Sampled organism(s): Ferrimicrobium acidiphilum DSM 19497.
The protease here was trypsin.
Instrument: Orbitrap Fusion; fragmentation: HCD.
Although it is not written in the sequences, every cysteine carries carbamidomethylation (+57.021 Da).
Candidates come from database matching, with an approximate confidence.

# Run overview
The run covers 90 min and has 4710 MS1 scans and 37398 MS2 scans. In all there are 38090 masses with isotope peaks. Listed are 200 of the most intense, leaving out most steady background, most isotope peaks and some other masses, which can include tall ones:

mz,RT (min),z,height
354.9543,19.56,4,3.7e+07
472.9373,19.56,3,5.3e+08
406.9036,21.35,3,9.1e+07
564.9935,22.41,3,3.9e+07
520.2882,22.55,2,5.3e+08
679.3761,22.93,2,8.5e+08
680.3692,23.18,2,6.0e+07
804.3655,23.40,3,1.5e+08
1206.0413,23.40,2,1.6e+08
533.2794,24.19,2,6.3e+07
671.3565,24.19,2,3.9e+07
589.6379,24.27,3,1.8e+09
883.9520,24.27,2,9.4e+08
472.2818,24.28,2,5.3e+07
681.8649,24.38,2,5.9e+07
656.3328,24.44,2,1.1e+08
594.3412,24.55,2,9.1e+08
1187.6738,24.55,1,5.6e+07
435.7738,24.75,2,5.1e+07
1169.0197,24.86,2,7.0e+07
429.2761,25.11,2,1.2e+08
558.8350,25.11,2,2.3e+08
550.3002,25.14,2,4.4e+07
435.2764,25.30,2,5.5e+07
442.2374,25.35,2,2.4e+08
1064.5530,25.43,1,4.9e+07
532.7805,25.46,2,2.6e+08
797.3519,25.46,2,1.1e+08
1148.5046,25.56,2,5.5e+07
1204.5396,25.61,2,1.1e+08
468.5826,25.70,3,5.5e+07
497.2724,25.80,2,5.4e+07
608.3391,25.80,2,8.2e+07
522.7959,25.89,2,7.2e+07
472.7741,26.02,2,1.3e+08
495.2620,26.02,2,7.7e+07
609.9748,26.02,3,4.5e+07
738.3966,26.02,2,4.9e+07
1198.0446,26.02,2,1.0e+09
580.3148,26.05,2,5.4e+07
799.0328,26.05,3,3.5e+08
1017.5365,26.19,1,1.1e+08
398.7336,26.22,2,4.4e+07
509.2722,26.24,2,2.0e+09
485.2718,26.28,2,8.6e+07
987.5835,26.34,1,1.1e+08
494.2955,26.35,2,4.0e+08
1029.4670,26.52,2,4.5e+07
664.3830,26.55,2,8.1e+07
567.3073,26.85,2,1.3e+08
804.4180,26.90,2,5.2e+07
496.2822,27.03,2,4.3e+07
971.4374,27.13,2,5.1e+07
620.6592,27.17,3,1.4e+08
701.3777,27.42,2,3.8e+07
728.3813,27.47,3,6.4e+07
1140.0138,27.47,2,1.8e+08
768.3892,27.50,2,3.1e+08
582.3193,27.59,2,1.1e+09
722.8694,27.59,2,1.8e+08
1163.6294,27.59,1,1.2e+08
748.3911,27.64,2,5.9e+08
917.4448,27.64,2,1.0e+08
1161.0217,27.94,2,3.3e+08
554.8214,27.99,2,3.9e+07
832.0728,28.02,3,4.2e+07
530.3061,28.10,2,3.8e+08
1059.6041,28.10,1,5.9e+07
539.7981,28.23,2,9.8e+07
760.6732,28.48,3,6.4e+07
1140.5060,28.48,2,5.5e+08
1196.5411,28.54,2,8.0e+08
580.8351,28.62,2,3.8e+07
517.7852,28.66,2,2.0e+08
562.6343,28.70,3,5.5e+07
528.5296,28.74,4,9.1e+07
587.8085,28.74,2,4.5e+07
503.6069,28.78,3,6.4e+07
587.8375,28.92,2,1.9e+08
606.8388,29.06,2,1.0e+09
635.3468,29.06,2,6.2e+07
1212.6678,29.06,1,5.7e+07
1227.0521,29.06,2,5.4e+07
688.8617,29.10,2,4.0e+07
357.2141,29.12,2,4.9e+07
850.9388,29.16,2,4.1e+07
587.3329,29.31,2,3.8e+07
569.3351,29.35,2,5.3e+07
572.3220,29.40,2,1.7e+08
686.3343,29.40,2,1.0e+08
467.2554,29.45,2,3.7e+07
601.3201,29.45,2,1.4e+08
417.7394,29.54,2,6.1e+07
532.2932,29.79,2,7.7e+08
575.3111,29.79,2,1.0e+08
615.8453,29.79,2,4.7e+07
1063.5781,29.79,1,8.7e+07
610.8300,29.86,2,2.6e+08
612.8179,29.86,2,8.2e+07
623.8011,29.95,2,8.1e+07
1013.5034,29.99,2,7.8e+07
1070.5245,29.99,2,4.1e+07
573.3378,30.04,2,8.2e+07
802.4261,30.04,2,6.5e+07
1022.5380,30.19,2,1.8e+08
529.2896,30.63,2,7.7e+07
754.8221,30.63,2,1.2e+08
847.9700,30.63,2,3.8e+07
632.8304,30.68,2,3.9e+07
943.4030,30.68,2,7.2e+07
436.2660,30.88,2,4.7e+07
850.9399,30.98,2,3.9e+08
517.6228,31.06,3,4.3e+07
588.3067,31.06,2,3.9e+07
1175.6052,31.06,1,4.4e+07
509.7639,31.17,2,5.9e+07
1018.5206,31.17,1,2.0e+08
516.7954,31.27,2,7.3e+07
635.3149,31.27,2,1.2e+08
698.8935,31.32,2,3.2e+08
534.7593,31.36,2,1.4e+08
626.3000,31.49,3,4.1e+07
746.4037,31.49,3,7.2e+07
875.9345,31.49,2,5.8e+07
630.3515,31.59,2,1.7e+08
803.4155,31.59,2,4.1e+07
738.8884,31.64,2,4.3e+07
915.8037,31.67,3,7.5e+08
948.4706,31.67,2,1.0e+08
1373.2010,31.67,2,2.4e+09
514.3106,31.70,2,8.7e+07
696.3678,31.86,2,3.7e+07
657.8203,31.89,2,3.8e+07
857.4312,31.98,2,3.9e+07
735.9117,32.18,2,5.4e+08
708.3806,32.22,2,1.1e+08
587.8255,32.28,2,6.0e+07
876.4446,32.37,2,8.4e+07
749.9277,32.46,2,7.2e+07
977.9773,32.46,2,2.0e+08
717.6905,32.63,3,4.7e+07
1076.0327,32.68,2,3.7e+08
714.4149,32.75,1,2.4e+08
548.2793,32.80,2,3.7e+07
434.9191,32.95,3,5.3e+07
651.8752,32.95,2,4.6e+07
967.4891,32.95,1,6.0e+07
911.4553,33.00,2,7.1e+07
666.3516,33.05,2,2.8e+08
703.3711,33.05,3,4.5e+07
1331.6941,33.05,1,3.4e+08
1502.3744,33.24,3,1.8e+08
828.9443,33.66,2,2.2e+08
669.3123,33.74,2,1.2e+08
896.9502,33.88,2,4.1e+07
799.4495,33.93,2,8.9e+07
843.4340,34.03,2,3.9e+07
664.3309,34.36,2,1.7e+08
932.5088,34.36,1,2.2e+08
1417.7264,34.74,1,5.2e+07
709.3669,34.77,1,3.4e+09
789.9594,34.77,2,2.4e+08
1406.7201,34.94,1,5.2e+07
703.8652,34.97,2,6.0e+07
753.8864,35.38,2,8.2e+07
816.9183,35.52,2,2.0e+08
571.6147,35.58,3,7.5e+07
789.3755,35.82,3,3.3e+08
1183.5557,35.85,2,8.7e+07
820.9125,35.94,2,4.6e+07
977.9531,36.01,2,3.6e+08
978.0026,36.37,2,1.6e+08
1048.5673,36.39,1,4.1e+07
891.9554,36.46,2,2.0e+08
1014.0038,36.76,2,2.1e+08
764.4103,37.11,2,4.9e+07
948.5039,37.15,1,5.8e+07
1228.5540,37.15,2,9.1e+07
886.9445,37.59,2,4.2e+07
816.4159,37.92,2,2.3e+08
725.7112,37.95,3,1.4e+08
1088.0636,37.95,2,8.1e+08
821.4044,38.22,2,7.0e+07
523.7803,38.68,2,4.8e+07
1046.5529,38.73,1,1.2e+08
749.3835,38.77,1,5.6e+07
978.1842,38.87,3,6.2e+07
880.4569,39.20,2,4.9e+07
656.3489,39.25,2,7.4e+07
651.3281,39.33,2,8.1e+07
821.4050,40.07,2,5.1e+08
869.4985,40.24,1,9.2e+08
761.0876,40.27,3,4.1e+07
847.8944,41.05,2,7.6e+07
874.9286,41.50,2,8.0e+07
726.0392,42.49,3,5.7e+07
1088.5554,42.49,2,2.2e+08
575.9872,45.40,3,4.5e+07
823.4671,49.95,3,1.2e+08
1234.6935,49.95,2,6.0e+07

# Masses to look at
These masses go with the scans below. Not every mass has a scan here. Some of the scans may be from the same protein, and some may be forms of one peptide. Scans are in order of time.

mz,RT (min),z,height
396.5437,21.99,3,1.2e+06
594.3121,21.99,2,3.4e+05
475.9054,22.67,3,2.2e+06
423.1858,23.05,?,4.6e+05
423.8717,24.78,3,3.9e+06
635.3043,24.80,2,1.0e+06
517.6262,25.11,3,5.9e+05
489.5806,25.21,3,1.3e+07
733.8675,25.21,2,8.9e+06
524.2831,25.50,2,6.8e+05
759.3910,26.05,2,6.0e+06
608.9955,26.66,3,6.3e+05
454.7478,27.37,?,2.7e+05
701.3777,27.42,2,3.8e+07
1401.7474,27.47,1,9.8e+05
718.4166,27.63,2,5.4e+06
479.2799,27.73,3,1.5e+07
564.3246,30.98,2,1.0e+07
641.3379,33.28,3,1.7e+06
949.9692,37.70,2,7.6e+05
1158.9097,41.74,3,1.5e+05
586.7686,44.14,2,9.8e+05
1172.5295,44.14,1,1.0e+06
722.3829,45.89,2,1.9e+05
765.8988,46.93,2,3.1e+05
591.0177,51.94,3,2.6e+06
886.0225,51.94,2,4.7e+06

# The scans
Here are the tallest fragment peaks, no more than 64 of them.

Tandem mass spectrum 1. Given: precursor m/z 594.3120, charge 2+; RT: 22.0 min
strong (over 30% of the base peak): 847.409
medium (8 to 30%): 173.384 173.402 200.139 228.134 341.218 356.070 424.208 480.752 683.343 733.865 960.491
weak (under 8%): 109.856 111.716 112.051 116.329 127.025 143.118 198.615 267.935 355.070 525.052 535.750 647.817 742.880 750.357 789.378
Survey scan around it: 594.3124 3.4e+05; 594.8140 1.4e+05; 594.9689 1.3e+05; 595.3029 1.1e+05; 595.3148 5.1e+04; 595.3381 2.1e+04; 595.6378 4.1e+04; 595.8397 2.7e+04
Fragment matches: y(6) at 750.357, y(7) at 847.409, y(7)++ at 424.208, y(8) at 960.491, y(8)++ at 480.752, b(2) at 228.134, b(3) at 341.218, a(2) at 200.139
Likeliest peptide: NLLPTSHSYR (75%)
Protein: NAD-specific glutamate dehydrogenase (gdhB, A0A0D8FYP6), if the peptide is right

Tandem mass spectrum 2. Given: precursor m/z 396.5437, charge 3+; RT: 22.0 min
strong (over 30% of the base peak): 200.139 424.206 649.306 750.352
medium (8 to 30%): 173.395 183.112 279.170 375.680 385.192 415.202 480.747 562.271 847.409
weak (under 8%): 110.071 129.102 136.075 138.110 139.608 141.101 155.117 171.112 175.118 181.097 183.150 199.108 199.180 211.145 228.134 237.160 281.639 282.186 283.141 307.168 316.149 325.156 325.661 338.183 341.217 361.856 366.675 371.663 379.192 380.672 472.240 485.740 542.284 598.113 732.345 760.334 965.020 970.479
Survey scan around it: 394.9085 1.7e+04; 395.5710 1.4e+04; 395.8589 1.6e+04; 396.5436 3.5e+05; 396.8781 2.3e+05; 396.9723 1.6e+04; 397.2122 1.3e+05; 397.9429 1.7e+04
Fragment matches: y(1) at 175.118, y(2) at 338.183, y(4) at 562.271, y(4)++ at 281.639, y(5) at 649.306, y(5)++ at 325.156, y(6) at 750.352, y(6)++ at 375.680, y(7) at 847.409, y(7)++ at 424.206, y(7)+++ at 283.141, y(8)++ at 480.747, b(2) at 228.134, b(3) at 341.217, y(5)-H2O++ at 316.149, y(6)-H2O at 732.345, y(6)-H2O++ at 366.675, y(7)-H2O++ at 415.202, y(8)-NH3++ at 472.240, a(2) at 200.139, int(PT-CO) at 171.112, int(PT-H2O) at 181.097, int(LP-CO) at 183.150, int(PT) at 199.108, int(LP) at 211.145, immonium H at 110.071, immonium Y at 136.075
Likeliest peptide: NLLPTSHSYR (99%)
Protein: NAD-specific glutamate dehydrogenase (gdhB, A0A0D8FYP6)

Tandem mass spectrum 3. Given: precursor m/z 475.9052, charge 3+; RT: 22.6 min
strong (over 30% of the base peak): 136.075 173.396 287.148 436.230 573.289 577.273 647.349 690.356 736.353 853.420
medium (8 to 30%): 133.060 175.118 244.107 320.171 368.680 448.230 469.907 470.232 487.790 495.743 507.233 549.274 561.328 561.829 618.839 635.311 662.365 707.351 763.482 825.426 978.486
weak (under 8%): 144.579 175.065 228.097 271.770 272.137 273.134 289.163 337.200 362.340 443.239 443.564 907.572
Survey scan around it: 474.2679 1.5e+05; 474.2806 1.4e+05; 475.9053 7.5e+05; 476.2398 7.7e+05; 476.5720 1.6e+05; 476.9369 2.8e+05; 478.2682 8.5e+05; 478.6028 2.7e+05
Fragment matches: y(1) at 175.118, y(2) at 289.163, y(3) at 436.230, y(4) at 573.289, y(4)++ at 287.148, y(5) at 736.353, y(5)++ at 368.680, y(7) at 978.486, b(2) at 320.171, b(3) at 448.230, b(4) at 577.273, b(5) at 690.356, b(6) at 853.420, b(7)++ at 495.743, y(2)-NH3 at 272.137, a(4) at 549.274, a(5) at 662.365, a(6) at 825.426, p-H2O+++ at 469.907, p-NH3+++ at 470.232, immonium Y at 136.075
Likeliest peptide: RYQQ[Deamidated]LYHFNR (98%)
Protein: NAD-specific glutamate dehydrogenase (gdhB, A0A0D8FYP6)

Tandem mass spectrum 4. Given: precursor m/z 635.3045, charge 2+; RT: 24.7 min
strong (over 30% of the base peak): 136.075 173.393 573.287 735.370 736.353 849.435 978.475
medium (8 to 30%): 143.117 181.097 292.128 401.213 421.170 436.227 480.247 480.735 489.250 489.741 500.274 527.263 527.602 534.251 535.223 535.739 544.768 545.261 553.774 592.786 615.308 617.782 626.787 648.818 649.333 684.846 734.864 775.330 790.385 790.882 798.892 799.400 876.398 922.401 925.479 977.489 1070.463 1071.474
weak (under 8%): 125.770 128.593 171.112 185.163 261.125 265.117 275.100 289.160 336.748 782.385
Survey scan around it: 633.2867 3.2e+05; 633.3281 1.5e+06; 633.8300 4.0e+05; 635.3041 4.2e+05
Against scan 3, this peptide measures about 156.10 Da lighter. Shared peaks include that scan's y(2), y(3), y(4), y(5) and y(7). Moved by the same mass: scan 3's b(3) to 292.128 (b(2) here), b(4) to 421.170 (b(3) here), b(5) to 534.251 (b(4) here).
Fragment matches: y(2) at 289.160, y(3) at 436.227, y(4) at 573.287, y(5) at 736.353, y(6) at 849.435, y(7) at 978.475, y(7)++ at 489.741, y(8)++ at 553.774, b(2) at 292.128, b(3) at 421.170, b(4) at 534.251, y(8)-NH3++ at 545.261, b(2)-NH3 at 275.100, p-NH3++ at 626.787, immonium Y at 136.075
Likeliest peptide: YQQ[Deamidated]LYHFNR (99%)
Protein: NAD-specific glutamate dehydrogenase (gdhB, A0A0D8FYP6)

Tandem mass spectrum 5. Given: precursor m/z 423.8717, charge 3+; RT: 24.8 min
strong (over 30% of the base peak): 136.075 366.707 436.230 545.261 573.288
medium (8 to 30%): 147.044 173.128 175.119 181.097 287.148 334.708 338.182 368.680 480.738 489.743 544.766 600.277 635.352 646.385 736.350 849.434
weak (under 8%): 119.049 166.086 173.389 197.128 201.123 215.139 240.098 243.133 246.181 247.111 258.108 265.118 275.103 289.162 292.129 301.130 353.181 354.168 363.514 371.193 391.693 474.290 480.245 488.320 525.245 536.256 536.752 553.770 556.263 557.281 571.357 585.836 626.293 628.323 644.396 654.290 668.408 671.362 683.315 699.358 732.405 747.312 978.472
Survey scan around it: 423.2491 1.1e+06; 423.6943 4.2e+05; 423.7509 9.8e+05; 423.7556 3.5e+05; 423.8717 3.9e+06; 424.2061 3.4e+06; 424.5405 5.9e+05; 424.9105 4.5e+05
Same neutral mass as scan 4, at another charge and at about the same time. The peaks in common include scan 4's y(2), y(3), y(4), y(5), y(6), y(7), y(7)++ and y(8)++.
Fragment matches: y(1) at 175.119, y(2) at 289.162, y(3) at 436.230, y(4) at 573.288, y(4)++ at 287.148, y(5) at 736.350, y(5)++ at 368.680, y(6) at 849.434, y(7) at 978.472, y(7)++ at 489.743, y(8)++ at 553.770, b(2) at 292.129, y(4)-NH3 at 556.263, y(8)-NH3++ at 545.261, b(2)-NH3 at 275.103, int(Q[Deamidated]L-CO) at 215.139, int(Q[Deamidated]L) at 243.133, int(QQ[Deamidated]) at 258.108, int(YH) at 301.130, int(QQ[Deamidated]L) at 371.193, immonium Y at 136.075
Likeliest peptide: YQQ[Deamidated]LYHFNR (99%)
Protein: NAD-specific glutamate dehydrogenase (gdhB, A0A0D8FYP6)

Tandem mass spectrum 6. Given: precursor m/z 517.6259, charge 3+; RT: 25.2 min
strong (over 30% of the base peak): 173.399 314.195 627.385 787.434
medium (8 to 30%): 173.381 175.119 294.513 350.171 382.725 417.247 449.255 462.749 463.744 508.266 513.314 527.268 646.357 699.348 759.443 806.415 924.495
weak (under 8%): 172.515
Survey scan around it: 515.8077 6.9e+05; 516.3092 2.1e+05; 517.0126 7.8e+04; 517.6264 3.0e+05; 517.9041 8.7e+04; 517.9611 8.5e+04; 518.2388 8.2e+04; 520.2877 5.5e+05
Fragment matches: y(1) at 175.119, y(3) at 417.247, y(5) at 627.385, y(5)++ at 314.195, y(6)++ at 382.725, b(7) at 787.434, b(8) at 924.495, b(8)++ at 462.749, a(7) at 759.443, int(TIHP) at 449.255
Likeliest peptide: SDRLTTIHPILER (90%)
Protein: NAD-specific glutamate dehydrogenase (gdhB, A0A0D8FYP6)

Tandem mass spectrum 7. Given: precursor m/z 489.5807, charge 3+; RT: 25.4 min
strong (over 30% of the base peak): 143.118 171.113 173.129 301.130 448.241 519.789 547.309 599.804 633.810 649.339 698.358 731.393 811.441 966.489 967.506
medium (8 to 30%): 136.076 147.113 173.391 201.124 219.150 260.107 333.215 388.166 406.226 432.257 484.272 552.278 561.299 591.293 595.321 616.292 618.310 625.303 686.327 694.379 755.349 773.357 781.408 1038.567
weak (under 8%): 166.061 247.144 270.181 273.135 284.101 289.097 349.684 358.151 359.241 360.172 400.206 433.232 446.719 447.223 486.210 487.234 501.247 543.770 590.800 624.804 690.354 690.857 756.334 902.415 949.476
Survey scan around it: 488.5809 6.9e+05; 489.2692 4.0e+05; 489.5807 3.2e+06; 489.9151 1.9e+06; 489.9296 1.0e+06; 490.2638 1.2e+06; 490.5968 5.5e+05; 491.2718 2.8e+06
Fragment matches: y(1) at 147.113, y(3) at 333.215, y(4) at 448.241, y(5) at 547.309, y(6) at 694.379, y(7) at 781.408, y(9) at 966.489, y(10)++ at 552.278, y(11)++ at 633.810, y(12)++ at 690.354, b(2) at 201.124, b(4) at 501.247, b(6) at 686.327, b(7) at 773.357, y(10)-NH3++ at 543.770, y(11)-H2O++ at 624.804, y(11)-NH3++ at 625.303, b(7)-H2O at 755.349, b(7)-NH3 at 756.334, b(8)-H2O at 902.415, a(2) at 173.129, int(YHG) at 358.151, int(YHGQ) at 486.210, immonium Y at 136.076, y(12)++ isotope at 690.857
Likeliest peptide: SIYHGQSFVDSVK (99%)
Protein: NAD-specific glutamate dehydrogenase (gdhB, A0A0D8FYP6)

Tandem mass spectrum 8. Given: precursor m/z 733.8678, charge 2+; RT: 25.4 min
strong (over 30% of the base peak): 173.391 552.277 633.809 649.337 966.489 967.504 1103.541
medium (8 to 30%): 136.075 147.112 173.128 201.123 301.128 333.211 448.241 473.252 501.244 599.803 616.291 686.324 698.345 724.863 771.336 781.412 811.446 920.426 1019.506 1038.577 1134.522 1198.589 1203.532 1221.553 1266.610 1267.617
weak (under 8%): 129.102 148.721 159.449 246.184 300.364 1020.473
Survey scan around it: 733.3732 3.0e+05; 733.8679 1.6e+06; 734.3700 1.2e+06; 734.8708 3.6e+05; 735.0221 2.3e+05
Same neutral mass as scan 7, in a different charge state and at about the same time. Recurring here: that scan's b(6), y(1), y(3), y(4), y(7), y(9), y(10)++ and y(11)++.
Fragment matches: y(1) at 147.112, y(2) at 246.184, y(3) at 333.211, y(4) at 448.241, y(7) at 781.412, y(9) at 966.489, y(10) at 1103.541, y(10)++ at 552.277, y(11) at 1266.610, y(11)++ at 633.809, b(2) at 201.123, b(4) at 501.244, b(6) at 686.324, b(8) at 920.426, b(9) at 1019.506, b(10) at 1134.522, b(11) at 1221.553, y(1)-H2O at 129.102, b(11)-H2O at 1203.532, a(2) at 173.128, a(4) at 473.252, p-H2O++ at 724.863, int(YH) at 301.128, immonium Y at 136.075, y(11) isotope at 1267.617
Likeliest peptide: SIYHGQSFVDSVK (99%)
Protein: NAD-specific glutamate dehydrogenase (gdhB, A0A0D8FYP6)

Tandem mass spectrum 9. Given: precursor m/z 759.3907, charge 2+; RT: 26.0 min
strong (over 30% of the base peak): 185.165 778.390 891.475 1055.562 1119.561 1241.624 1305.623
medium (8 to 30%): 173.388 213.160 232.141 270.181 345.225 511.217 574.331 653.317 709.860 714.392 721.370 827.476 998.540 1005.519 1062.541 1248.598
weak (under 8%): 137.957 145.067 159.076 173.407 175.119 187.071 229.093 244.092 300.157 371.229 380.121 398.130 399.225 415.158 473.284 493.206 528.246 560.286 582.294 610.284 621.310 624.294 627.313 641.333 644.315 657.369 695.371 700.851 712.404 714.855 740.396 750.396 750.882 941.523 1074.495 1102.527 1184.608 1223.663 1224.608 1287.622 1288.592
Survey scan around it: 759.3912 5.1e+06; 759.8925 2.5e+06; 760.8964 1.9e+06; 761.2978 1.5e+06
Fragment matches: y(1) at 175.119, y(2) at 232.141, y(3) at 345.225, y(4) at 473.284, y(5) at 574.331, y(6) at 721.370, y(7) at 778.390, y(8) at 891.475, y(9) at 1005.519, y(10) at 1062.541, y(11) at 1119.561, y(11)++ at 560.286, y(12) at 1248.598, y(13) at 1305.623, y(13)++ at 653.317, y(14)++ at 709.860, b(2) at 213.160, b(3) at 270.181, b(4) at 399.225, b(7) at 627.313, b(8) at 740.396, y(6)-CH4SO at 657.369, y(7)-CH4SO at 714.392, y(8)-CH4SO at 827.476, y(9)-CH4SO at 941.523, y(10)-CH4SO at 998.540, y(11)-CH4SO at 1055.562, y(11)-NH3 at 1102.527, y(12)-CH4SO at 1184.608, y(13)-CH4SO at 1241.624, y(13)-H2O at 1287.622, y(13)-NH3 at 1288.592, y(13)-H2O++ at 644.315, y(14)-H2O++ at 700.851, b(7)-NH3 at 610.284, a(2) at 185.165, a(4) at 371.229, a(8) at 712.404, p-NH3++ at 750.882, int(GE-CO) at 159.076, int(GE) at 187.071, int(GGN) at 229.093, int(GEG) at 244.092, int(IGE) at 300.157
Likeliest peptide: VIGEGGNLGM[Oxidation]TQLGR (99%)
Protein: NAD-specific glutamate dehydrogenase (gdhB, A0A0D8FYP6)

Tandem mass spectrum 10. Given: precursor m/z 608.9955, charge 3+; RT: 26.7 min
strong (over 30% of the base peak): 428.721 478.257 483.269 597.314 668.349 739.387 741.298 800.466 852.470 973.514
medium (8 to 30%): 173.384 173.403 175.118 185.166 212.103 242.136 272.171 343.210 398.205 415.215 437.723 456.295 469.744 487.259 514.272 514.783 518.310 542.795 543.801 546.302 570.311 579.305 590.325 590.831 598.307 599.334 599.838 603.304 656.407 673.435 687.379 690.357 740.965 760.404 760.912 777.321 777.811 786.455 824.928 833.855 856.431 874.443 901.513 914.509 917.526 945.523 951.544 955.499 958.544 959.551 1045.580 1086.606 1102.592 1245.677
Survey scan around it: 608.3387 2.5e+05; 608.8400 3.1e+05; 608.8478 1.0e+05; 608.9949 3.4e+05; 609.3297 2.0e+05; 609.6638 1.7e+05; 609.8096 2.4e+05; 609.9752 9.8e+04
Fragment matches: y(1) at 175.118, y(4) at 483.269, y(4)++ at 242.136, y(5) at 597.314, y(6) at 668.349, y(7) at 739.387, y(8) at 852.470, y(9) at 951.544, b(6) at 690.357, b(8) at 874.443, b(8)++ at 437.723, b(9) at 973.514, b(9)++ at 487.259, b(10) at 1086.606, b(10)++ at 543.801, b(8)-H2O at 856.431, b(8)-H2O++ at 428.721, b(9)-H2O at 955.499, b(9)-H2O++ at 478.257, b(11)-H2O++ at 570.311, b(15)-NH3++ at 760.404, a(9) at 945.523, int(PN) at 212.103, int(NPSV) at 398.205, b(15)-NH3++ isotope at 760.912
Likeliest peptide: VEHLPNPSVIAANPPNR (99%)
Protein: NAD-specific glutamate dehydrogenase (gdhB, A0A0D8FYP6)

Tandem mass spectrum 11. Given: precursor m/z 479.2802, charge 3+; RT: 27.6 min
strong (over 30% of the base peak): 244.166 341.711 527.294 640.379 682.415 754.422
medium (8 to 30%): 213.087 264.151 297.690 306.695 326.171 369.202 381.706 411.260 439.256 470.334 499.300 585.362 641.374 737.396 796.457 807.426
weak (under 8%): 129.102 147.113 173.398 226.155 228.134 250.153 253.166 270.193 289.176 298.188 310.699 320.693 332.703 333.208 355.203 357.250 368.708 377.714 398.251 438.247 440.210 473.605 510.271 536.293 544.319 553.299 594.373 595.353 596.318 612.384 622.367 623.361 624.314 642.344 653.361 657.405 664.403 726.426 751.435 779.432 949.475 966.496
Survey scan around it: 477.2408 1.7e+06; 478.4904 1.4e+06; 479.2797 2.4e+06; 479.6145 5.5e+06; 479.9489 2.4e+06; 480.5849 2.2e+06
Fragment matches: y(1) at 147.113, y(2) at 244.166, y(3) at 357.250, y(4) at 470.334, y(5) at 585.362, y(6) at 682.415, y(6)++ at 341.711, y(7) at 796.457, b(2) at 270.193, b(3) at 398.251, b(4) at 527.294, b(4)++ at 264.151, b(5) at 640.379, b(5)++ at 320.693, b(6) at 754.422, b(6)++ at 377.714, b(8) at 966.496, y(1)-H2O at 129.102, y(2)-H2O at 226.155, y(6)-H2O at 664.403, y(6)-H2O++ at 332.703, y(7)-NH3 at 779.432, y(11)-NH3++ at 653.361, b(2)-NH3 at 253.166, b(4)-NH3 at 510.271, b(5)-H2O at 622.367, b(6)-NH3 at 737.396, b(6)-H2O++ at 368.708, b(6)-NH3++ at 369.202, b(8)-NH3 at 949.475, a(4) at 499.300, a(5) at 612.384, a(6) at 726.426, p-NH3+++ at 473.605, int(PD) at 213.087, int(LN) at 228.134, int(PDL) at 326.171, int(PDLL) at 439.256
Likeliest peptide: LRQELNPDLLPK (99%)
Protein: NAD-specific glutamate dehydrogenase (gdhB, A0A0D8FYP6)

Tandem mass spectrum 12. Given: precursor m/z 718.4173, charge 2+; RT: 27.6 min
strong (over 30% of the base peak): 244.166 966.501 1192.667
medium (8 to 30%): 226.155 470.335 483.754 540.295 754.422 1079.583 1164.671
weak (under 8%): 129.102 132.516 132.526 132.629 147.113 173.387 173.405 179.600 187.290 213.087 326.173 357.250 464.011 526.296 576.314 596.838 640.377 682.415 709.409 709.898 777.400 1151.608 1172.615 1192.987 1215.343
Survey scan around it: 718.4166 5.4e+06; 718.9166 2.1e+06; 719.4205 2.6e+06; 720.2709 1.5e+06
Same neutral mass as scan 11, at another charge and at about the same time. Shared peaks include scan 11's b(5), b(6), b(8), y(1), y(2), y(3), y(4) and y(6).
Fragment matches: y(1) at 147.113, y(2) at 244.166, y(3) at 357.250, y(4) at 470.335, y(6) at 682.415, b(5) at 640.377, b(6) at 754.422, b(8) at 966.501, b(8)++ at 483.754, b(9) at 1079.583, b(9)++ at 540.295, b(10) at 1192.667, b(10)++ at 596.838, y(1)-H2O at 129.102, y(2)-H2O at 226.155, a(10) at 1164.671, p-H2O++ at 709.409, p-NH3++ at 709.898, int(PD) at 213.087, int(PDL) at 326.173
Likeliest peptide: LRQELNPDLLPK (99%)
Protein: NAD-specific glutamate dehydrogenase (gdhB, A0A0D8FYP6)

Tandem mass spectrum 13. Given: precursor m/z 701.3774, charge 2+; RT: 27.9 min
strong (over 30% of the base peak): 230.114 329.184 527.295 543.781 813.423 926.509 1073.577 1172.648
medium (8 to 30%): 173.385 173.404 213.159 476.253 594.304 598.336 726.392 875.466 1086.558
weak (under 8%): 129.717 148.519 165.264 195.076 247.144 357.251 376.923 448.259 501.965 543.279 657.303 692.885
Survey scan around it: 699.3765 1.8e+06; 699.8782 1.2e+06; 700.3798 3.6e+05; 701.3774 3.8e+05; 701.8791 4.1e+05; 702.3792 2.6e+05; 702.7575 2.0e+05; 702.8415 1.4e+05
Fragment matches: y(5) at 527.295, y(6) at 598.336, y(7) at 726.392, y(8) at 813.423, y(9) at 926.509, y(11) at 1172.648, b(2) at 230.114, b(3) at 329.184, b(4) at 476.253, b(8) at 875.466, b(10) at 1073.577, a(4) at 448.259, int(VF) at 247.144
Likeliest peptide: TQVFLSQAPTGPR (99%)
Protein: NAD-specific glutamate dehydrogenase (gdhB, A0A0D8FYP6)

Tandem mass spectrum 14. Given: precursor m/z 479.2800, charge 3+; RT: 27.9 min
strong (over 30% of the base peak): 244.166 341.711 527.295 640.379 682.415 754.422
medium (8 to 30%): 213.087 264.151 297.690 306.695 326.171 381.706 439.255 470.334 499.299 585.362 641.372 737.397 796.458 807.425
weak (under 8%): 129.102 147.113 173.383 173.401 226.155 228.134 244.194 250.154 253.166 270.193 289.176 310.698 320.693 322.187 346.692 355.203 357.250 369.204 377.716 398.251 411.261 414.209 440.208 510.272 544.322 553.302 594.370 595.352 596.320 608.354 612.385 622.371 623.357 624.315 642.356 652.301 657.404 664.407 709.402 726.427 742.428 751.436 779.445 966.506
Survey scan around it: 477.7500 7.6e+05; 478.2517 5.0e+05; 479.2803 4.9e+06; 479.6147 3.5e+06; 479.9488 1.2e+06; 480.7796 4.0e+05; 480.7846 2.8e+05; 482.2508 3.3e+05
The same precursor as scan 11 and at about the same time. Recurring here: scan 11's y(1), y(2), y(3), y(4), y(5), y(6), y(6)++ and y(7).
Fragment matches: y(1) at 147.113, y(2) at 244.166, y(3) at 357.250, y(4) at 470.334, y(5) at 585.362, y(6) at 682.415, y(6)++ at 341.711, y(7) at 796.458, b(2) at 270.193, b(3) at 398.251, b(4) at 527.295, b(4)++ at 264.151, b(5) at 640.379, b(5)++ at 320.693, b(6) at 754.422, b(6)++ at 377.716, b(8) at 966.506, y(1)-H2O at 129.102, y(2)-H2O at 226.155, y(6)-H2O at 664.407, b(2)-NH3 at 253.166, b(4)-NH3 at 510.272, b(5)-H2O at 622.371, b(5)-NH3 at 623.357, b(6)-NH3 at 737.397, b(6)-NH3++ at 369.204, a(4) at 499.299, a(5) at 612.385, a(6) at 726.427, int(PD) at 213.087, int(LN) at 228.134, int(PDL) at 326.171, int(RQE) at 414.209, int(PDLL) at 439.255
Likeliest peptide: LRQELNPDLLPK (99%)
Protein: NAD-specific glutamate dehydrogenase (gdhB, A0A0D8FYP6)

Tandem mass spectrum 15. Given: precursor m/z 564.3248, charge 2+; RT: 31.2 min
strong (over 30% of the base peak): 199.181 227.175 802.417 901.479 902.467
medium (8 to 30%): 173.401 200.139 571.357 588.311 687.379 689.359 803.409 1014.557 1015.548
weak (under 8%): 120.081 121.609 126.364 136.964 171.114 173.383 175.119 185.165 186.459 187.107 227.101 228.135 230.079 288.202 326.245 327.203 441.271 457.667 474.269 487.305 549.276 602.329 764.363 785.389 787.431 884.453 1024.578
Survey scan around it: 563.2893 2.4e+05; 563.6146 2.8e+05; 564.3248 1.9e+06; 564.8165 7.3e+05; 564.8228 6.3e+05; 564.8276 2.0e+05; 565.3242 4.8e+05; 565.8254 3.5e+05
Fragment matches: y(1) at 175.119, y(2) at 288.202, y(4) at 474.269, y(5) at 588.311, y(6) at 687.379, y(8) at 901.479, y(9) at 1014.557, b(2) at 227.175, b(3) at 326.245, b(4) at 441.271, y(7)-NH3 at 785.389, y(8)-NH3 at 884.453, a(2) at 199.181
Likeliest peptide: LLVDVNGELR (99%)
Protein: NAD-specific glutamate dehydrogenase (gdhB, A0A0D8FYP6)

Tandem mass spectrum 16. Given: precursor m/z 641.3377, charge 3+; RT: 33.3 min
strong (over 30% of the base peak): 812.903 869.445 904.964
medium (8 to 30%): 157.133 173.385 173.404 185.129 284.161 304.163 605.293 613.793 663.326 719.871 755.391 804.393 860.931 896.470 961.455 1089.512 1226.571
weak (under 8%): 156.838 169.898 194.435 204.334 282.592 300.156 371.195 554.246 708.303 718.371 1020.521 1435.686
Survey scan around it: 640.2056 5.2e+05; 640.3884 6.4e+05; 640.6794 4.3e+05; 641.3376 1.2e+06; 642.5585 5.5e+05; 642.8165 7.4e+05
Fragment matches: y(2) at 304.163, y(5) at 605.293, y(6) at 718.371, y(8) at 961.455, y(9) at 1089.512, y(10) at 1226.571, y(10)++ at 613.793, y(11)++ at 663.326, y(12)++ at 719.871, y(13)++ at 755.391, y(14)++ at 812.903, y(15)++ at 869.445, y(16)++ at 904.964, b(2) at 185.129, y(14)-NH3++ at 804.393, y(15)-NH3++ at 860.931, a(2) at 157.133, int(ALD) at 300.156, int(ALDA) at 371.195
Likeliest peptide: IALDALVHQNELSVDQ[Deamidated]R (99%)
Protein: NAD-specific glutamate dehydrogenase (gdhB, A0A0D8FYP6)

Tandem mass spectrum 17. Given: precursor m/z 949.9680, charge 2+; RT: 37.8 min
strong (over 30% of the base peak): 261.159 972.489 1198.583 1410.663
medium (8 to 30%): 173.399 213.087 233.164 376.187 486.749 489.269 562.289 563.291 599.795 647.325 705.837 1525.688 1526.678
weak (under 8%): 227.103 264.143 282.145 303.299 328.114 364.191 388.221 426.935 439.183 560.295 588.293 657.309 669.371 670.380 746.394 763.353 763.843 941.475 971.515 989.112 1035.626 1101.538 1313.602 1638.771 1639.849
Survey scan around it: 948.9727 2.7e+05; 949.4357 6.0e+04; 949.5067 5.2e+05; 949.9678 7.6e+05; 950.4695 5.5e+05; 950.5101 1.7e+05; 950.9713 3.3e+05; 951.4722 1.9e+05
Fragment matches: y(4) at 560.295, y(5) at 647.325, y(6) at 746.394, y(8) at 972.489, y(8)++ at 486.749, y(9) at 1101.538, y(10) at 1198.583, y(10)++ at 599.795, y(11) at 1313.602, y(11)++ at 657.309, y(12) at 1410.663, y(12)++ at 705.837, y(13) at 1525.688, y(13)++ at 763.353, y(14) at 1638.771, b(2) at 261.159, b(4) at 489.269, a(2) at 233.164, int(DP) at 213.087, int(PE) at 227.103, int(DPD) at 328.114, int(FLD) at 376.187, int(PDPE) at 439.183
Likeliest peptide: IFLDPDPEPEVSWQAR (99%)
Protein: NAD-specific glutamate dehydrogenase (gdhB, A0A0D8FYP6)

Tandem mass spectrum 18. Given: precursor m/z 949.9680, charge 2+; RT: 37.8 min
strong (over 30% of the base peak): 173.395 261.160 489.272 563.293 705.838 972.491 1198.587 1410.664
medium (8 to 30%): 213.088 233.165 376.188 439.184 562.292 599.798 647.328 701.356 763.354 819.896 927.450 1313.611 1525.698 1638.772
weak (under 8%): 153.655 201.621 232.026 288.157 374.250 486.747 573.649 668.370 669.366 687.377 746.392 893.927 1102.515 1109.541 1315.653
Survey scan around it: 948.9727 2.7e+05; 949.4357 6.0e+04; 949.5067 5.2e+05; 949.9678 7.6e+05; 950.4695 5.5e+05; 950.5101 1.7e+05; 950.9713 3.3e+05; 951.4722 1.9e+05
Same precursor as scan 17 and at about the same time. Recurring here: that scan's y(8)++, y(10), y(10)++, y(11), y(12), y(12)++, y(13)++ and y(14).
Fragment matches: y(5) at 647.328, y(6) at 746.392, y(8) at 972.491, y(8)++ at 486.747, y(10) at 1198.587, y(10)++ at 599.798, y(11) at 1313.611, y(12) at 1410.664, y(12)++ at 705.838, y(13)++ at 763.354, y(14) at 1638.772, y(14)++ at 819.896, b(2) at 261.160, b(3) at 374.250, b(4) at 489.272, b(6) at 701.356, b(8) at 927.450, a(2) at 233.165, int(DP) at 213.088, int(FLD) at 376.188, int(PDPE) at 439.184
Likeliest peptide: IFLDPDPEPEVSWQAR (99%)
Protein: NAD-specific glutamate dehydrogenase (gdhB, A0A0D8FYP6)

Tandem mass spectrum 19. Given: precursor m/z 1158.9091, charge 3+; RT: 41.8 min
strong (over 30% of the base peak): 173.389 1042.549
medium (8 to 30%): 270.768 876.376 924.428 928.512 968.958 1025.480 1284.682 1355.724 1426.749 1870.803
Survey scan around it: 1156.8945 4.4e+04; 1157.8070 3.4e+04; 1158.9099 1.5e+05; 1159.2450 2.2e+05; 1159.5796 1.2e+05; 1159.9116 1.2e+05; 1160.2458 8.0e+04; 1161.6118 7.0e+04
Fragment matches: y(8) at 928.512, y(9) at 1042.549, y(11) at 1284.682, y(12) at 1355.724, y(13) at 1426.749, b(15)++ at 876.376, b(16)-NH3++ at 924.428
Likeliest peptide: ASIWHGEEENDQLNQLAIAAELNPEEISVVR (60%)
Protein: NAD-specific glutamate dehydrogenase (gdhB, A0A0D8FYP6), if the peptide is right

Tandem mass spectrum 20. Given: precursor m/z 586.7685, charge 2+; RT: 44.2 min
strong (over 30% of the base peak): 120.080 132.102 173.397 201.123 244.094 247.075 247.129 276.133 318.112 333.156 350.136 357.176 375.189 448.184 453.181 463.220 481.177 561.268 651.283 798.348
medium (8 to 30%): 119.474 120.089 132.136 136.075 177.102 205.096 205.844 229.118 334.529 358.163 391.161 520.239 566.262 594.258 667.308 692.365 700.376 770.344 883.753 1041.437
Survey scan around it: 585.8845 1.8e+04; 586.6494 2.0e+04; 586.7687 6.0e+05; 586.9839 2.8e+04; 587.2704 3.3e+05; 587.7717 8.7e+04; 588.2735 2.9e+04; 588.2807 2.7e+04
Fragment matches: y(1) at 132.102, y(2) at 247.129, y(3) at 375.189, y(6) at 692.365, b(2) at 247.075, b(3) at 318.112, b(4) at 481.177, b(5) at 594.258, b(6) at 651.283, b(7) at 798.348, b(9) at 1041.437, y(2)-H2O at 229.118, y(3)-H2O at 357.176, y(3)-NH3 at 358.163, y(5)-H2O at 561.268, a(4) at 453.181, a(5) at 566.262, int(GF-CO) at 177.102, int(GF) at 205.096, int(QD) at 244.094, int(FQ) at 276.133, int(GFQ) at 333.156, int(DAY) at 350.136, int(FQD) at 391.161, int(GFQD) at 448.184, int(DAYL) at 463.220, immonium F at 120.080, immonium Y at 136.075
Likeliest peptide: MDAYLGFQDL (99%)
Protein: NAD-specific glutamate dehydrogenase (gdhB, A0A0D8FYP6)

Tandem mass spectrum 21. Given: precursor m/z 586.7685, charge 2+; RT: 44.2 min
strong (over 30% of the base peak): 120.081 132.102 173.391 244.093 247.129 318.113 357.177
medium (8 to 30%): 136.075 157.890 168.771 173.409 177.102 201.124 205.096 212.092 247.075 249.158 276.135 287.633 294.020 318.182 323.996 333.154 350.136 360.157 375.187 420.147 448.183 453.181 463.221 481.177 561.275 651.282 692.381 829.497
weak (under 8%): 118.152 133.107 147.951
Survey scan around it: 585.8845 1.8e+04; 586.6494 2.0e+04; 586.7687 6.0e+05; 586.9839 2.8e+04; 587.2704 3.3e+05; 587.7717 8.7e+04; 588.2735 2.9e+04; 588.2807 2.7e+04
The same precursor as scan 20 and at about the same time. The peaks in common include scan 20's b(2), b(3), b(4), b(6), y(1), y(2) and y(3).
Fragment matches: y(1) at 132.102, y(2) at 247.129, y(3) at 375.187, b(2) at 247.075, b(3) at 318.113, b(4) at 481.177, b(6) at 651.282, y(3)-H2O at 357.177, a(4) at 453.181, int(GF-CO) at 177.102, int(GF) at 205.096, int(QD) at 244.093, int(FQ) at 276.135, int(LGF) at 318.182, int(GFQ) at 333.154, int(DAY) at 350.136, int(GFQD) at 448.183, int(DAYL) at 463.221, immonium F at 120.081, immonium Y at 136.075, y(1) isotope at 133.107
Likeliest peptide: MDAYLGFQDL (99%)
Protein: NAD-specific glutamate dehydrogenase (gdhB, A0A0D8FYP6)

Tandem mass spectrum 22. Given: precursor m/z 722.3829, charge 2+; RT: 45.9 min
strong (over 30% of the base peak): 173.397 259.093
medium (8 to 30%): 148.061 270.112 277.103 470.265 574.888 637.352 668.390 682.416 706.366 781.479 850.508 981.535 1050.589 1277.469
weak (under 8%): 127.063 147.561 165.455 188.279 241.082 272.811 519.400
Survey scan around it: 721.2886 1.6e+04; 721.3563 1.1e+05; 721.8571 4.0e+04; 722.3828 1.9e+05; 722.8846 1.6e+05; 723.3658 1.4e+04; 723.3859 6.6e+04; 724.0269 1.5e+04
Fragment matches: y(1) at 148.061, y(2) at 277.103, b(7) at 682.416, b(8) at 781.479, y(2)-H2O at 259.093, b(11)-H2O at 1050.589
Likeliest peptide: VLGALDLVAESVEE (90%)
Protein: NAD-specific glutamate dehydrogenase (gdhB, A0A0D8FYP6)

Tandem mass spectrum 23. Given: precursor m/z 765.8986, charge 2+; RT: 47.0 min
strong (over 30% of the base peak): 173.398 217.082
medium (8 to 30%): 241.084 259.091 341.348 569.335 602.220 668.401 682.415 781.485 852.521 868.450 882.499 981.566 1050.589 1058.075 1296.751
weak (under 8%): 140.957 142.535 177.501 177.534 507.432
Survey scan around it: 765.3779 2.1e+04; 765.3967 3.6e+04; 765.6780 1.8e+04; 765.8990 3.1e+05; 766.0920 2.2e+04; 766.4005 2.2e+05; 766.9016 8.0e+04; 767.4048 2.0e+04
Fragment matches: b(6) at 569.335, b(7) at 682.415, b(8) at 781.485, b(9) at 852.521, b(10) at 981.566, y(2)-H2O at 217.082, b(11)-H2O at 1050.589
Likeliest peptide: VLGALDLVAESVEES (90%)
Protein: NAD-specific glutamate dehydrogenase (gdhB, A0A0D8FYP6)

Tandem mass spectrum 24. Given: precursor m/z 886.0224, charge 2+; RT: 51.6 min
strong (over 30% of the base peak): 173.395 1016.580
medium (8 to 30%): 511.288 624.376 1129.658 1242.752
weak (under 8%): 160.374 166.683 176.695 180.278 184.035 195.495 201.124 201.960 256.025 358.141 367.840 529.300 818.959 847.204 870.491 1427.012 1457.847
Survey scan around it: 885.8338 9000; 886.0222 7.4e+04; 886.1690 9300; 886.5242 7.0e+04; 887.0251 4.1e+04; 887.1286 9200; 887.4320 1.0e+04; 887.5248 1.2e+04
Fragment matches: y(9) at 1016.580, y(10) at 1129.658, y(11) at 1242.752, y(13) at 1457.847, b(2) at 201.124, b(5) at 529.300, b(5)-H2O at 511.288, b(6)-H2O at 624.376
Likeliest peptide: LSLSQILPVIENFGLK (90%)
Protein: NAD-specific glutamate dehydrogenase (gdhB, A0A0D8FYP6)

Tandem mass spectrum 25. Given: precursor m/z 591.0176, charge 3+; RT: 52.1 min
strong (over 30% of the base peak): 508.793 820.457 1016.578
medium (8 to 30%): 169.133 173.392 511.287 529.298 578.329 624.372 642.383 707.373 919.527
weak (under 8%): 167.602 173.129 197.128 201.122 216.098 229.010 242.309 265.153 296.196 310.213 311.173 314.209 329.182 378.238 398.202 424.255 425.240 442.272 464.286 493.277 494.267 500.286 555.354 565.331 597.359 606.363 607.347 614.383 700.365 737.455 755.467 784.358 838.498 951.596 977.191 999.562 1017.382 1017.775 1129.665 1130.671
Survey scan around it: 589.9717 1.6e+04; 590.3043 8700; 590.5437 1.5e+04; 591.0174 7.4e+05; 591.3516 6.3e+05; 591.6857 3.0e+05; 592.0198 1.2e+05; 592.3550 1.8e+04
Same neutral mass as scan 24, in a different charge state and at about the same time. The peaks in common include that scan's b(2), b(5), y(9) and y(10).
Fragment matches: y(4) at 464.286, y(5) at 578.329, y(6) at 707.373, y(7) at 820.457, y(8) at 919.527, y(9) at 1016.578, y(9)++ at 508.793, y(10) at 1129.665, y(10)++ at 565.331, b(2) at 201.122, b(3) at 314.209, b(5) at 529.298, b(6) at 642.383, b(7) at 755.467, b(9) at 951.596, b(3)-H2O at 296.196, b(5)-H2O at 511.287, b(6)-H2O at 624.372, b(7)-H2O at 737.455, a(2) at 173.129, int(PV-CO) at 169.133, int(PV) at 197.128, int(SQ) at 216.098, int(LPV) at 310.213, int(LSQ-H2O) at 311.173, int(LSQ) at 329.182, int(PVIENF) at 700.365, y(10) isotope at 1130.671
Likeliest peptide: LSLSQILPVIENFGLK (95%)
Protein: NAD-specific glutamate dehydrogenase (gdhB, A0A0D8FYP6)

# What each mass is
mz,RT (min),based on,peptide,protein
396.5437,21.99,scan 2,NLLPTSHSYR,gdhB
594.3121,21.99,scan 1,NLLPTSHSYR (uncertain),"gdhB, if the peptide is right"
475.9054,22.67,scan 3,RYQQ[Deamidated]LYHFNR,gdhB
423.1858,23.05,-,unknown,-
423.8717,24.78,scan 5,YQQ[Deamidated]LYHFNR,gdhB
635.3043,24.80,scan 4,YQQ[Deamidated]LYHFNR,gdhB
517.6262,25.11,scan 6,SDRLTTIHPILER,gdhB
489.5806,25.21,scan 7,SIYHGQSFVDSVK,gdhB
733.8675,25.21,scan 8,SIYHGQSFVDSVK,gdhB
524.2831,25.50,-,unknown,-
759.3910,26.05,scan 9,VIGEGGNLGM[Oxidation]TQLGR,gdhB
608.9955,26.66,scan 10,VEHLPNPSVIAANPPNR,gdhB
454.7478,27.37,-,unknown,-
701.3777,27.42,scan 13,TQVFLSQAPTGPR,gdhB
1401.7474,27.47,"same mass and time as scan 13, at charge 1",TQVFLSQAPTGPR,gdhB
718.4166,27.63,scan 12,LRQELNPDLLPK,gdhB
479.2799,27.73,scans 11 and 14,LRQELNPDLLPK,gdhB
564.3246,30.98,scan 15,LLVDVNGELR,gdhB
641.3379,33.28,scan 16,IALDALVHQNELSVDQ[Deamidated]R,gdhB
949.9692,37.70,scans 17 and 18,IFLDPDPEPEVSWQAR,gdhB
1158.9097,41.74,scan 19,ASIWHGEEENDQLNQLAIAAELNPEEISVVR (uncertain),"gdhB, if the peptide is right"
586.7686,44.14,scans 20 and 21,MDAYLGFQDL,gdhB
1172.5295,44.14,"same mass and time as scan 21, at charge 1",MDAYLGFQDL,gdhB
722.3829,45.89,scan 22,VLGALDLVAESVEE,gdhB
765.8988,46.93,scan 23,VLGALDLVAESVEES,gdhB
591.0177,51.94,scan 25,LSLSQILPVIENFGLK,gdhB
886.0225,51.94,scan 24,LSLSQILPVIENFGLK,gdhB

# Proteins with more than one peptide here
- Scans 2, 3, 4, 5, 6, 7, 8, 9, 10, 11, 12, 13, 14, 15, 16, 17, 18, 20, 21, 22, 23, 24 and 25: 16 peptides of NAD-specific glutamate dehydrogenase (gdhB, A0A0D8FYP6). These scans cover residues 140-152, 197-206, 342-351, 389-401, 481-507, 538-547, 557-572, 986-1001, 1107-1121, 1153-1169, 1226-1242, 1368-1377 and 1518-1530 of its 1555 residues. Scans 1 and 19 may belong here too.